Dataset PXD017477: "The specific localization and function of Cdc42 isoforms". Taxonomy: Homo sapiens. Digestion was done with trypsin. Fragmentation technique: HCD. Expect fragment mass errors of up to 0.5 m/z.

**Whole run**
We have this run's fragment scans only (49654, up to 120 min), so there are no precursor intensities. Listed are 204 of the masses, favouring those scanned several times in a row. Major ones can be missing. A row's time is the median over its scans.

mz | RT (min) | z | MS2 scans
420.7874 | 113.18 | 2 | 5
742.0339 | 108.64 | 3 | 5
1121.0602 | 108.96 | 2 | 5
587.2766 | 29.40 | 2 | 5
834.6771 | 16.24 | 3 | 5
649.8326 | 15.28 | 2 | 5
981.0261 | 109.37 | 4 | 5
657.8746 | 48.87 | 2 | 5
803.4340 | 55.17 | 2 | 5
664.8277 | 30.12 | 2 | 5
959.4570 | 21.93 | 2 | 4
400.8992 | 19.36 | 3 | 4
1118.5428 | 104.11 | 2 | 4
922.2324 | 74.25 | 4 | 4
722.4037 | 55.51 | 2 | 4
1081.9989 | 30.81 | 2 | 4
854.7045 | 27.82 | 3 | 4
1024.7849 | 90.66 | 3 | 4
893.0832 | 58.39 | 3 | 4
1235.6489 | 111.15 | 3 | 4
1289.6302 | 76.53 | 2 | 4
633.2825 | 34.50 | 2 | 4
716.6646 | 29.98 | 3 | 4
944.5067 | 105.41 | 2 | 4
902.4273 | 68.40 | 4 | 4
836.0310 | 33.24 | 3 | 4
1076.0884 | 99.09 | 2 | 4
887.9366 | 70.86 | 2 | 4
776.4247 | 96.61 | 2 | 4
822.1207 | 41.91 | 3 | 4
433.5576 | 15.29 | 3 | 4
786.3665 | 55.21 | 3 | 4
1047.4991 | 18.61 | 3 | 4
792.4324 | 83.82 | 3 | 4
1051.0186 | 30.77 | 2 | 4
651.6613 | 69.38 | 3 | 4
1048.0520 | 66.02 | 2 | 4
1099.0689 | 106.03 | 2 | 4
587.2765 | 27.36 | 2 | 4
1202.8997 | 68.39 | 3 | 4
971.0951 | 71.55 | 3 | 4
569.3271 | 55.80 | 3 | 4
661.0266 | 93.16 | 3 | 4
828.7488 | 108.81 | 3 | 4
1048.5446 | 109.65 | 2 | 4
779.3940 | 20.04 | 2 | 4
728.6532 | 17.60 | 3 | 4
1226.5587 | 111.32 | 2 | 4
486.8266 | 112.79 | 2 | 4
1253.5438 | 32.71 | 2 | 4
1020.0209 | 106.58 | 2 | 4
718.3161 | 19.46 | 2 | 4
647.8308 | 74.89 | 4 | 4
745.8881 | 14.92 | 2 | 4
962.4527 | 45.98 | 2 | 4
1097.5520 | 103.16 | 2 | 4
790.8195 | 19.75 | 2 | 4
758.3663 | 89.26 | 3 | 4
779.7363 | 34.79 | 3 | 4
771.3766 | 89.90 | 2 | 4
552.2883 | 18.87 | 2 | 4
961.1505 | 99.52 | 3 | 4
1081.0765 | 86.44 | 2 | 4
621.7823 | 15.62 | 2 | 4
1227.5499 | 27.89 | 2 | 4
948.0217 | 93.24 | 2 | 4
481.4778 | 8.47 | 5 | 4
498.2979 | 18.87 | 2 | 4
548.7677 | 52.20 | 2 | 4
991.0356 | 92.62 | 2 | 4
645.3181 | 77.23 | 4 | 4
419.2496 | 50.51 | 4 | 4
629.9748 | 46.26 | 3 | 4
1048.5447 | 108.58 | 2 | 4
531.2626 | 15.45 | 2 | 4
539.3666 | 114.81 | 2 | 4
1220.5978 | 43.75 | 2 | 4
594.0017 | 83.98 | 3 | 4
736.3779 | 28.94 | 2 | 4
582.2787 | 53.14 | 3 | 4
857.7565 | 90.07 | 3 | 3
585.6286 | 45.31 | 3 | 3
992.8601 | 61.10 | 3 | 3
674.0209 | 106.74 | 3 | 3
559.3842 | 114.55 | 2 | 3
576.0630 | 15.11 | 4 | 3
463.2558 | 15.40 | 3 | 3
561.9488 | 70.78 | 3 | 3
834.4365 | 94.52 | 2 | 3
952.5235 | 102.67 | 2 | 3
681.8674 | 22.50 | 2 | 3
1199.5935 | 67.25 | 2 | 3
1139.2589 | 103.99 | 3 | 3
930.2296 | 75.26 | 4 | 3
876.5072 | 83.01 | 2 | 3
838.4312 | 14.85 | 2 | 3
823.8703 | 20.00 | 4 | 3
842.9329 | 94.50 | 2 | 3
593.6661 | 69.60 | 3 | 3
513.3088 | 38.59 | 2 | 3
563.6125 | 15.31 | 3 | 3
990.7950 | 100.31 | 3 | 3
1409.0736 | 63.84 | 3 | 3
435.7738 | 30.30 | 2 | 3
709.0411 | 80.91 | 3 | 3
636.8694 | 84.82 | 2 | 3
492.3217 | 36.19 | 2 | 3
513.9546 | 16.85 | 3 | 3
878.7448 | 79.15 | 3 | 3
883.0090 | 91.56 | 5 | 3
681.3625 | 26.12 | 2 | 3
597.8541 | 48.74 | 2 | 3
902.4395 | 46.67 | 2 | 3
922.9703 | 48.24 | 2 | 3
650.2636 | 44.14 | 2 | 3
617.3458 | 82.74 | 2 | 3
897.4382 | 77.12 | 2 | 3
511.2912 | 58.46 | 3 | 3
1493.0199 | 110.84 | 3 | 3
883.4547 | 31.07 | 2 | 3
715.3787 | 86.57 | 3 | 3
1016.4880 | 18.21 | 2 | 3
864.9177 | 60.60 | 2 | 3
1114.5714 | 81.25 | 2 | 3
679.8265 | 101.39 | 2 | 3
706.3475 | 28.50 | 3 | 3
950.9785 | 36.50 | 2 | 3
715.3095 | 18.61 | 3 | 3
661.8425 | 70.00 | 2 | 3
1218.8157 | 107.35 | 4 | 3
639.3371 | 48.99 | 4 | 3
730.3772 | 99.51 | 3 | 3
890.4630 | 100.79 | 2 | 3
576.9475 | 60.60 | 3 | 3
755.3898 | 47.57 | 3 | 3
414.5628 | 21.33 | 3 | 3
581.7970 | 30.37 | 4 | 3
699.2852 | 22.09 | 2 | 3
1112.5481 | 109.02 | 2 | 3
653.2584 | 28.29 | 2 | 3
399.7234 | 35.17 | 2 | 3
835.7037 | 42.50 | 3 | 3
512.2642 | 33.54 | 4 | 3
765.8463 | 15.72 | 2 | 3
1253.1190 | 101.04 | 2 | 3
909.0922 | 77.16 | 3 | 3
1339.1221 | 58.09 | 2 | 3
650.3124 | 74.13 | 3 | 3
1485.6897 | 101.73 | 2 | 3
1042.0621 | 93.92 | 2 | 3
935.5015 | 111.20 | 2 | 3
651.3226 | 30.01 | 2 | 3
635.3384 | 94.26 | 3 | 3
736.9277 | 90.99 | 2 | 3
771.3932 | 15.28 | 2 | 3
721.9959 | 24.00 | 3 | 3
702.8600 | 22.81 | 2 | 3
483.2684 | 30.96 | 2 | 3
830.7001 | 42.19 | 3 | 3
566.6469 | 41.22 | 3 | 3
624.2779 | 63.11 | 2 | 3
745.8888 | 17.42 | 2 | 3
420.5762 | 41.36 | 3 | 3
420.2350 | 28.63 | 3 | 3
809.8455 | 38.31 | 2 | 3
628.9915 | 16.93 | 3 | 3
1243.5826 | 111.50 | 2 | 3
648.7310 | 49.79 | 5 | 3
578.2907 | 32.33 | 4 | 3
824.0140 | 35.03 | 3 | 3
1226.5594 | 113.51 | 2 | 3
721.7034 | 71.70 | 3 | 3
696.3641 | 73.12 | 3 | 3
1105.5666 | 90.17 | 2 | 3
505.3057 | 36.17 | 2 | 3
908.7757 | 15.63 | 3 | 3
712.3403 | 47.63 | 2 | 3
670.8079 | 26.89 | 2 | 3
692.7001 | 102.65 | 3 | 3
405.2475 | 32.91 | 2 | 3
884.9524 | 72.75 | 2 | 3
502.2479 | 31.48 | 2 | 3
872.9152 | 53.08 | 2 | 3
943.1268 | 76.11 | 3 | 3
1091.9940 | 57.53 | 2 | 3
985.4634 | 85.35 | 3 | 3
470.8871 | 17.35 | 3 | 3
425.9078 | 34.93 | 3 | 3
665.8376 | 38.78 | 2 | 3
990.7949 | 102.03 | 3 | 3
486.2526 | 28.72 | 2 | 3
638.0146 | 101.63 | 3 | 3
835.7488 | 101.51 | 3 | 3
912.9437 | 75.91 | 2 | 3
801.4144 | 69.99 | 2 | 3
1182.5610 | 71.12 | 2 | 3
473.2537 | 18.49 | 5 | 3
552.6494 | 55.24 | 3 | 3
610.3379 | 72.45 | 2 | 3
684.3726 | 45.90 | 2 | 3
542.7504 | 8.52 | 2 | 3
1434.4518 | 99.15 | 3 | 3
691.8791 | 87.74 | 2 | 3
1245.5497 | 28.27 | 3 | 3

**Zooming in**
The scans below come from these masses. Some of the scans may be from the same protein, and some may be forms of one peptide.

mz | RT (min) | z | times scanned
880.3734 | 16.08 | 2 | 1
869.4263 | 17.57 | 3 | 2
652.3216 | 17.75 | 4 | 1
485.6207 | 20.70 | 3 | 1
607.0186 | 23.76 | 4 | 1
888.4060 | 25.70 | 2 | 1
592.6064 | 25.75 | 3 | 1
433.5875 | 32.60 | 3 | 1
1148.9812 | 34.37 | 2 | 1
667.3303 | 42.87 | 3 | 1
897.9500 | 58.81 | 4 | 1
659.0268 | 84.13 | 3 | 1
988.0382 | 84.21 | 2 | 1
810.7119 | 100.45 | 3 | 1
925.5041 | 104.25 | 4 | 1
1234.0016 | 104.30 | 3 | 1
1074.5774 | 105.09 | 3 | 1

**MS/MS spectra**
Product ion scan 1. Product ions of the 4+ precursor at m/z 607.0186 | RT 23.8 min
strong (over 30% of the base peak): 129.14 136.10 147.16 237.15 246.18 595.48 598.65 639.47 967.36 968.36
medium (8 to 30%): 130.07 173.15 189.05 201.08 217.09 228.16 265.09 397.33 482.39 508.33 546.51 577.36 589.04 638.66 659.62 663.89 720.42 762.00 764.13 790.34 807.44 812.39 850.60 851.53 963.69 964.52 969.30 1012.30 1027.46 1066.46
Peptide candidates:
- TYSECEDGTYSPEISWHHRK (90%)
From: Phosphatidylserine synthase 1 (PTDSS1, P48651)
Assigned peaks: y1-H2O at 129.14, imm Y at 136.10, y1 at 147.16, a2 at 237.15, b2 at 265.09, y7^2 at 482.39, y4 at 577.36, y9^2 at 595.48, y10^2 at 638.66, y11^2 at 720.42, y12-H2O^2 at 762.00, y13-H2O^2 at 790.34, y6 at 850.60, y7 at 963.69

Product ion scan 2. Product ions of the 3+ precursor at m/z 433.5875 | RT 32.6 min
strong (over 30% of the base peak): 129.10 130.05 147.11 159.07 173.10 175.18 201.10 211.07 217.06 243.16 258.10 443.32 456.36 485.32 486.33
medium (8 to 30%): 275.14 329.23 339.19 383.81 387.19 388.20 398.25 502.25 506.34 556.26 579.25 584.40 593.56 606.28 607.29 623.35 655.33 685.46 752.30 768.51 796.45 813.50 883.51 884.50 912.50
Peptide candidates:
- AEWVQTVPLKK (99%)
From: Serine/threonine-protein kinase MRCK gamma (CDC42BPG, Q6DT37)
Assigned peaks: y1-H2O at 129.10, y1 at 147.11, imm W at 159.07, a2 at 173.10, b2 at 201.10, y4^2 at 243.16, y2 at 275.14, b3 at 387.19, y3 at 388.20, y7-H2O^2 at 398.25, b8^2 at 456.36, y4 at 485.32, y4 isotope at 486.33, y5 at 584.40, y6 at 685.46, y7-NH3 or b7-H2O at 796.45, y7 at 813.50, y8 at 912.50

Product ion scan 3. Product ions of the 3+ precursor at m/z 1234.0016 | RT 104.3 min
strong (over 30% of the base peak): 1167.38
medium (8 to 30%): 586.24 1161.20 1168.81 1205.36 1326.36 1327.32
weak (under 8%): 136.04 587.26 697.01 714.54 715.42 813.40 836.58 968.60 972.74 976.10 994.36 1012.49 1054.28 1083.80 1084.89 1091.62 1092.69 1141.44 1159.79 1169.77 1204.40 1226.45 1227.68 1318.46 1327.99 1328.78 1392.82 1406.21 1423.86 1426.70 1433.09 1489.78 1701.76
Peptide candidates:
- LSPPSGALLQVLDLRDPQFSATPVLASDVIHAQSR isolated at M+1 (60%)
From: Serine/threonine-protein kinase MRCK gamma (CDC42BPG, Q6DT37), if the peptide is right
Assigned peaks: y13^2 at 697.01, b9 at 836.58, y10 at 1083.80, y10 isotope at 1084.89, b12-NH3 at 1159.79, y33-H2O^3 at 1161.20, y33^3 at 1167.38, y13 at 1392.82, y32^2 at 1701.76

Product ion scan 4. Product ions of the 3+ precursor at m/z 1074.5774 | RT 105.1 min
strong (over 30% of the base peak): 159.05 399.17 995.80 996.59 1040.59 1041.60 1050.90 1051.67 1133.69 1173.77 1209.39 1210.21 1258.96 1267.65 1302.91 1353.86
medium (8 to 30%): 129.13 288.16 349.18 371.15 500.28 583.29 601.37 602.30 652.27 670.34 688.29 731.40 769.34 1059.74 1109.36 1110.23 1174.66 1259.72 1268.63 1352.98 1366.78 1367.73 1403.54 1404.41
Peptide candidates:
- ETWTTSVAEVQPSVLQVVNLPLVERPVCK (90%)
From: Prothrombin (F2, P00735, Bos taurus), a common contaminant
Assigned peaks: y1-H2O at 129.13, imm W at 159.05, y3 at 349.18, b3-H2O at 399.17, b4-H2O at 500.28, b5-H2O at 601.37, y5 at 602.30, b6-H2O at 688.29, y6 at 731.40, y18^2 at 995.80, y9 at 1040.59, y9 isotope at 1041.60, y19^2 at 1059.74, y20^2 at 1109.36, y21^2 at 1173.77, y22^2 at 1209.39, y23^2 at 1258.96, y11 at 1267.65, y11 isotope at 1268.63, y25^2 at 1352.98, y12 at 1366.78, y12 isotope at 1367.73, y26^2 at 1403.54

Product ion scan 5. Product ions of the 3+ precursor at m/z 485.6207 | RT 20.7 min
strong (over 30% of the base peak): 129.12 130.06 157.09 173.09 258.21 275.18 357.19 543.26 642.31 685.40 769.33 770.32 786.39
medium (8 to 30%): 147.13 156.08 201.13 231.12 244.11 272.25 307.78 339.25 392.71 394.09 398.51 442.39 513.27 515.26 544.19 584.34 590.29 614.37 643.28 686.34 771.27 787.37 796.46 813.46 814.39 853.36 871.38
Compared with scan 2, this peptide measures about 156.10 Da heavier. The peaks in common include scan 2's y1, y2, y5, y6 and y7. Shifted by that mass: scan 2's b2 to 357.19 (b3 here), b3 to 543.26 (b4 here).
Peptide candidates:
- RAEWVQTVPLKK (99%)
From: Serine/threonine-protein kinase MRCK gamma (CDC42BPG, Q6DT37)
Assigned peaks: a1 or y1-H2O at 129.12, y1 at 147.13, b4^2 at 272.25, y2 at 275.18, b3-H2O at 339.25, b3 at 357.19, a4 at 515.26, b4 at 543.26, b4 isotope at 544.19, y5 at 584.34, y10^2 at 614.37, b5 at 642.31, b5 isotope at 643.28, y6 at 685.40, y6 isotope at 686.34, b6 at 770.32, b6 isotope at 771.27, y7-NH3 at 796.46, y7 at 813.46, b7-H2O at 853.36, b7 at 871.38

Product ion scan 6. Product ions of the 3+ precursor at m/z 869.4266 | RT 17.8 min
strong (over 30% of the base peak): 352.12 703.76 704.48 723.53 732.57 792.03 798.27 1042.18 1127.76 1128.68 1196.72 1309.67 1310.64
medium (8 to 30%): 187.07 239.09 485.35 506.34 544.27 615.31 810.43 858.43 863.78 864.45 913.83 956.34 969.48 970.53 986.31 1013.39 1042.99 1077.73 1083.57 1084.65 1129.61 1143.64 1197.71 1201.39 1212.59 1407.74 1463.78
Peptide candidates:
- TIHTASETNGMGPPEGGPQEAQLRK (99%)
From: Serine/threonine-protein kinase MRCK gamma (CDC42BPG, Q6DT37)
Assigned peaks: a2 at 187.07, b3 at 352.12, y8^2 at 485.35, b5-H2O at 506.34, y4 at 544.27, y5 at 615.31, y13^2 at 703.76, y14-H2O^2 at 723.53, y14^2 at 732.57, y15^2 or y23^3 at 798.27, b17-H2O^2 at 810.43, p-H2O^3 at 863.78, y8 at 969.48, y20^2 at 1042.18, y21^2 at 1077.73, y10 at 1083.57, y22^2 at 1127.76, b11 or b23-H2O^2 at 1143.64, y23^2 at 1196.72, y11 at 1212.59, y12 at 1309.67, y12 isotope at 1310.64, y14 at 1463.78

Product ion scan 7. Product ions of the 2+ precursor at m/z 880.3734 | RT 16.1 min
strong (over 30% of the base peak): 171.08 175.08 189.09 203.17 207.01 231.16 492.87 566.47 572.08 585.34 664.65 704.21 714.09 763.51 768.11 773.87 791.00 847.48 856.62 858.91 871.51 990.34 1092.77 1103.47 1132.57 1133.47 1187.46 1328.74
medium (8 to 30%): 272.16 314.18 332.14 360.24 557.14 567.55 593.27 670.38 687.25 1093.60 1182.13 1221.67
Peptide candidates:
- MVTEDQSKATEECTST (90%)
From: Large ribosomal subunit protein mL39 (MRPL39, Q9NYK5)
Assigned peaks: a2 at 203.17, y2 at 207.01, b2 at 231.16, b3-H2O at 314.18, b3 at 332.14, b6-NH3 at 687.25, b6 at 704.21, p-H2O^2 at 871.51, b9 at 990.34

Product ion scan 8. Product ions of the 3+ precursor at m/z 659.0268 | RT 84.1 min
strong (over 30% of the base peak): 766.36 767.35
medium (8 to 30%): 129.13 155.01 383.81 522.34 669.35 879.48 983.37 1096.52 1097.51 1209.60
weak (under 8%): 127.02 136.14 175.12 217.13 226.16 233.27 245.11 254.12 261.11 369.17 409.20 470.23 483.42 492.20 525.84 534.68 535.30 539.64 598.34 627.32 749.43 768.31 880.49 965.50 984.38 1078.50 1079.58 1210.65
Peptide candidates:
- GPVDTKPSNSLIPFLSFR (99%)
From: Serine/threonine-protein kinase MRCK gamma (CDC42BPG, Q6DT37)
Assigned peaks: a2 at 127.02, b2 at 155.01, y1 at 175.12, a3 at 226.16, b3 at 254.12, b4 at 369.17, y6^2 at 383.81, y3 at 409.20, b5 at 470.23, b10^2 at 492.20, y4 at 522.34, b6 at 598.34, y5 at 669.35, y6-NH3 at 749.43, y6 at 766.36, y6 isotope at 767.35, y7 at 879.48, y7 isotope at 880.49, b10-H2O at 965.50, b10 at 983.37, b10 isotope at 984.38, b11-H2O at 1078.50, y9 at 1079.58, b11 at 1096.52, b11 isotope at 1097.51, b12 at 1209.60, b12 isotope at 1210.65

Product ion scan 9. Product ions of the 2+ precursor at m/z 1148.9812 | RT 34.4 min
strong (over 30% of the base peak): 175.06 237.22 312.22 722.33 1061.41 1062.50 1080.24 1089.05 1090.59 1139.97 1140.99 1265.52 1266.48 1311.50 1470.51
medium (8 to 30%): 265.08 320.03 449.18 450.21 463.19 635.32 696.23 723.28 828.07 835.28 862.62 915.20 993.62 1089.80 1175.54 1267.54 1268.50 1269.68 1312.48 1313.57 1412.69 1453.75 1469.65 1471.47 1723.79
Compared with scan 1, this peptide measures about 128.10 Da lighter. The peaks in common include that scan's b2. Moved by the same mass: that scan's y4 to 449.18 (y3 here), y6 to 722.33 (y5 here), y7 to 835.28 (y6 here).
Peptide candidates:
- TYSECEDGTYSPEISWHHR (90%)
From: Phosphatidylserine synthase 1 (PTDSS1, P48651)
Assigned peaks: y1 at 175.06, a2 at 237.22, b2 at 265.08, y2 at 312.22, y3 at 449.18, b4-H2O at 463.19, y4 at 635.32, y5 at 722.33, b7 at 828.07, y6 at 835.28, b17^2 at 993.62, y8 at 1061.41, y8 isotope at 1062.50, p-H2O^2 at 1139.97, y10 at 1311.50, y10 isotope at 1312.48, y11 at 1412.69, y12 at 1469.65, y12 isotope at 1470.51

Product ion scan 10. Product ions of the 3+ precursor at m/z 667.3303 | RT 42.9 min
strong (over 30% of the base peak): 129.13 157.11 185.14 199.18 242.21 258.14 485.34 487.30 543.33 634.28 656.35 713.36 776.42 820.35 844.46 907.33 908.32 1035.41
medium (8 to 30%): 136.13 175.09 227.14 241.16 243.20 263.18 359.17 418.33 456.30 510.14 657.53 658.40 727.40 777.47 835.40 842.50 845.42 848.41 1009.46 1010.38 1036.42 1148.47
Peptide candidates:
- IRITDNMFCAGYKPGEGK (90%)
From: Prothrombin (F2, P00735, Bos taurus), a common contaminant
Assigned peaks: y1-H2O at 129.13, imm Y at 136.13, a2 at 242.21, y8^2 at 418.33, a4 at 456.30, y5 at 487.30, b6 at 713.36, y8 at 835.40, b7 at 844.46, b7 isotope at 845.42, y10 at 1009.46, y10 isotope at 1010.38

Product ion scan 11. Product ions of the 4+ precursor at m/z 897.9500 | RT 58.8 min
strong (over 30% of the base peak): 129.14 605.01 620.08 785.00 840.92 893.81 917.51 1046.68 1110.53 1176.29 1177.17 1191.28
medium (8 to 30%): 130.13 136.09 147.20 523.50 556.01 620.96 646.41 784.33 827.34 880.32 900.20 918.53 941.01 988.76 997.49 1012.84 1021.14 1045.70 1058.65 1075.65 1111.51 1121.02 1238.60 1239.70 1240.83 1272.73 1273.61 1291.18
Peptide candidates:
- TEGEHSKEVIKPYDWTYTTDYKGTLLGESLK (90%)
From: TIP41-like protein (TIPRL, O75663)
Assigned peaks: y1-H2O at 129.14, imm Y at 136.09, y1 at 147.20, y10^2 at 523.50, b10^2 at 556.01, y11^2 at 605.01, b11^2 at 620.08, y6 at 646.41, y21^3 at 827.34, b8-H2O at 880.32, p-H2O^4 at 893.81, y9 at 917.51, y9 isotope at 918.53, y24^3 at 941.01, y17^2 at 988.76, b9 at 997.49, y26^3 at 1012.84, y10 at 1045.70, y27^3 at 1058.65, b10 at 1110.53, b10 isotope at 1111.51, y20^2 at 1176.29, b20^2 at 1191.28, b11 at 1238.60, b11 isotope at 1239.70, b21^2 at 1272.73

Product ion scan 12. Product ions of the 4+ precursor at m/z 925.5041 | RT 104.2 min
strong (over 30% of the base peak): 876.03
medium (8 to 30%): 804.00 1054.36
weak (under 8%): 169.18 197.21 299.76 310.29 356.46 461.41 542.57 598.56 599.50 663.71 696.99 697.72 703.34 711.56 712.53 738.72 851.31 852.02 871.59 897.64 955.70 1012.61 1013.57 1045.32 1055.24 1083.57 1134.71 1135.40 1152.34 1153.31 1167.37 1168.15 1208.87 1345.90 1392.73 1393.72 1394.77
Peptide candidates:
- LSPPSGALLQVLDLRDPQFSATPVLASDVIHAQSR (90%)
From: Serine/threonine-protein kinase MRCK gamma (CDC42BPG, Q6DT37)
Assigned peaks: y4 at 461.41, y5 at 598.56, y5 isotope at 599.50, y13^2 at 696.99, y6 at 711.56, y6 isotope at 712.53, y29^3 at 1054.36, y10 at 1083.57, y33^3 at 1167.37, y13 at 1392.73, y13 isotope at 1393.72

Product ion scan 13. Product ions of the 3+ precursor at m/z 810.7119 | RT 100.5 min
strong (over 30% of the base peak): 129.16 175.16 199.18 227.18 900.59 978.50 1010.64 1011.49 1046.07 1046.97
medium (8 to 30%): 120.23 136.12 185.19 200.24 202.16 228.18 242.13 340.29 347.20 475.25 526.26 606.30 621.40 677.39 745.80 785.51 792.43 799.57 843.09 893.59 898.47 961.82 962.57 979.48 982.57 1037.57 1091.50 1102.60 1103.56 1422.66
Peptide candidates:
- LLLAGYDDFNCNIWDAMKGDR (90%)
From: Guanine nucleotide-binding protein G(I)/G(S)/G(T) subunit beta-2 (GNB2, P62879)
Assigned peaks: imm F at 120.23, imm Y at 136.12, y1 at 175.16, a2 at 199.18, b2 at 227.18, b3 at 340.29, y3 at 347.20, y4 at 475.25, y5 at 606.30, y6 at 677.39, y13^2 at 785.51, y7 at 792.43, y14^2 at 843.09, y15^2 at 900.59, y8 at 978.50, y8 isotope at 979.48, y17^2 at 1010.64, y18^2 at 1046.07, y9 at 1091.50, y19^2 at 1102.60, y12 at 1422.66

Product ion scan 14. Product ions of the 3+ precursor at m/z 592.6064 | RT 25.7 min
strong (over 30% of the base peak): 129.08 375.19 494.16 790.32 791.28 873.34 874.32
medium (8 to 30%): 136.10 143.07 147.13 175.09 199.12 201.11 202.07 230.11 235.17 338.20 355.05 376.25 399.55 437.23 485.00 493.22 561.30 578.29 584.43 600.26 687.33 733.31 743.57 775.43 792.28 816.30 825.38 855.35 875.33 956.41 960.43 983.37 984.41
Peptide candidates:
- RPASMGSEGLGGDADPMK (99%)
From: Serine/threonine-protein kinase MRCK gamma (CDC42BPG, Q6DT37)
Assigned peaks: a1 or y1-H2O at 129.08, y1 at 147.13, y3 at 375.19, y3 isotope at 376.25, b9^2 at 437.23, b10^2 at 494.16, y5 at 561.30, b6 at 600.26, b7 at 687.33, y7 at 733.31, y8 at 790.32, y8 isotope at 791.28, b8 at 816.30, b9-H2O at 855.35, b9 at 873.34, b9 isotope at 874.32, y10 at 960.43

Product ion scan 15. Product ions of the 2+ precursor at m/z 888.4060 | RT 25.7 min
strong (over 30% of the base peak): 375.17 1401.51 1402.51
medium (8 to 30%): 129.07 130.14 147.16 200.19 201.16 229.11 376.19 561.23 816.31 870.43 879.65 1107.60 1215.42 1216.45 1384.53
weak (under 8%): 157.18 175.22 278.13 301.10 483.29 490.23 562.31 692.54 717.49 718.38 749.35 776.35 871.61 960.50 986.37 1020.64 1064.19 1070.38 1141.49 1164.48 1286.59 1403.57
The same neutral mass as scan 14, at another charge and at about the same time. Shared peaks include that scan's b8, y1, y3, y5 and y10.
Peptide candidates:
- RPASMGSEGLGGDADPMK (90%)
From: Serine/threonine-protein kinase MRCK gamma (CDC42BPG, Q6DT37)
Assigned peaks: a1 or y1-H2O at 129.07, y1 at 147.16, y2 at 278.13, y3 at 375.17, y3 isotope at 376.19, y4 at 490.23, y5 at 561.23, y5 isotope at 562.31, y15-H2O^2 at 717.49, b8 at 816.31, p-H2O^2 at 879.65, y10 at 960.50, b10 at 986.37, b13 at 1215.42, b14 at 1286.59, b15-NH3 at 1384.53, b15 at 1401.51, b15 isotope at 1402.51

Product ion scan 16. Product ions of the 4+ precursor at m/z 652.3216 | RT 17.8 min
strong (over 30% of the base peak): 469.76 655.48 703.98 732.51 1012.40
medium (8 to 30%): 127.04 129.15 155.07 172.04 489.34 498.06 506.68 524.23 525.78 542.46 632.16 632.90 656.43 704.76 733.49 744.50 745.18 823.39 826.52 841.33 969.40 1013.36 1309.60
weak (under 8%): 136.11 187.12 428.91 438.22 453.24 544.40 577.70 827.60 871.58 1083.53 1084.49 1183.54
The same neutral mass as scan 6, at another charge and at about the same time. Recurring here: that scan's y4, y8, y10, y12, y13^2 and y14^2.
Peptide candidates:
- TIHTASETNGMGPPEGGPQEAQLRK (99%)
From: Serine/threonine-protein kinase MRCK gamma (CDC42BPG, Q6DT37)
Assigned peaks: a2 at 187.12, b4 at 453.24, y13^3 at 469.76, b10^2 at 506.68, b5 at 524.23, y10^2 at 542.46, y4 at 544.40, y12^2 at 655.48, y13^2 at 703.98, y14^2 at 732.51, y6 at 744.50, b8-H2O at 823.39, y16^2 at 826.52, b8 at 841.33, y8 at 969.40, b10 at 1012.40, b10 isotope at 1013.36, y10 at 1083.53, b12-NH3 at 1183.54, y12 at 1309.60

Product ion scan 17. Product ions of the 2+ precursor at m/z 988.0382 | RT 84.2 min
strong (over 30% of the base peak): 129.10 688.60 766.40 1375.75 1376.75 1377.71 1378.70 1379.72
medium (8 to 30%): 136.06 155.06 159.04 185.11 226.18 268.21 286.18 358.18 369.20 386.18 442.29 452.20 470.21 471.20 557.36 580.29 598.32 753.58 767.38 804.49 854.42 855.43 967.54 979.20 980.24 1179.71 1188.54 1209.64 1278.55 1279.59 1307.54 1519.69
The same neutral mass as scan 8, at another charge and at about the same time. The peaks in common include scan 8's b2, b4, b5, b6, b12 and y6.
Peptide candidates:
- GPVDTKPSNSLIPFLSFR (90%)
From: Serine/threonine-protein kinase MRCK gamma (CDC42BPG, Q6DT37)
Assigned peaks: b2 at 155.06, a3 at 226.18, b4 at 369.20, a5 at 442.29, b5-H2O at 452.20, b5 at 470.21, b5 isotope at 471.20, b6-H2O at 580.29, b6 at 598.32, y13^2 at 753.58, y6 at 766.40, p-H2O^2 at 979.20, b12 at 1209.64, y12 at 1377.71, y12 isotope at 1378.70

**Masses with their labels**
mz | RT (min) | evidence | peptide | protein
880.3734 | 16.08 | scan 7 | MVTEDQSKATEECTST | MRPL39
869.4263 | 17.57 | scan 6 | TIHTASETNGMGPPEGGPQEAQLRK | CDC42BPG
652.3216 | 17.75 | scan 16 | TIHTASETNGMGPPEGGPQEAQLRK | CDC42BPG
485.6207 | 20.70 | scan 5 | RAEWVQTVPLKK | CDC42BPG
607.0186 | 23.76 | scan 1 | TYSECEDGTYSPEISWHHRK | PTDSS1
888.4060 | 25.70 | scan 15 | RPASMGSEGLGGDADPMK | CDC42BPG
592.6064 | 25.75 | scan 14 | RPASMGSEGLGGDADPMK | CDC42BPG
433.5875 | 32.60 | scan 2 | AEWVQTVPLKK | CDC42BPG
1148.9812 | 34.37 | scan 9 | TYSECEDGTYSPEISWHHR | PTDSS1
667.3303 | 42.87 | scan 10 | IRITDNMFCAGYKPGEGK | F2 of Bos taurus, a contaminant
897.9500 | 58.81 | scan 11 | TEGEHSKEVIKPYDWTYTTDYKGTLLGESLK | TIPRL
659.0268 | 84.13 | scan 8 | GPVDTKPSNSLIPFLSFR | CDC42BPG
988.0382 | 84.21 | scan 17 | GPVDTKPSNSLIPFLSFR | CDC42BPG
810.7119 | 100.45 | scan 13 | LLLAGYDDFNCNIWDAMKGDR | GNB2
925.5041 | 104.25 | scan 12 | LSPPSGALLQVLDLRDPQFSATPVLASDVIHAQSR | CDC42BPG
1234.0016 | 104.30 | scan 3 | LSPPSGALLQVLDLRDPQFSATPVLASDVIHAQSR isolated at M+1 (uncertain) | CDC42BPG, if the peptide is right
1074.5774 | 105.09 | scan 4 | ETWTTSVAEVQPSVLQVVNLPLVERPVCK | F2 of Bos taurus, a contaminant

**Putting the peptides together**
- Scans 1 and 9: 2 peptides of Phosphatidylserine synthase 1 (PTDSS1, P48651). These scans cover residues 415-434 of its 473 residues.
- Scans 2, 5, 6, 8, 12, 14, 15, 16 and 17: 6 peptides of Serine/threonine-protein kinase MRCK gamma (CDC42BPG, Q6DT37). These scans cover residues 587-611, 802-819, 988-1022, 1344-1355 and 1489-1506 of its 1551 residues. Scan 3 may belong here too.
- Scans 4 and 10: 2 peptides of Prothrombin (F2, P00735, Bos taurus), a common contaminant. These scans cover residues 512-540 and 545-562 of its 625 residues.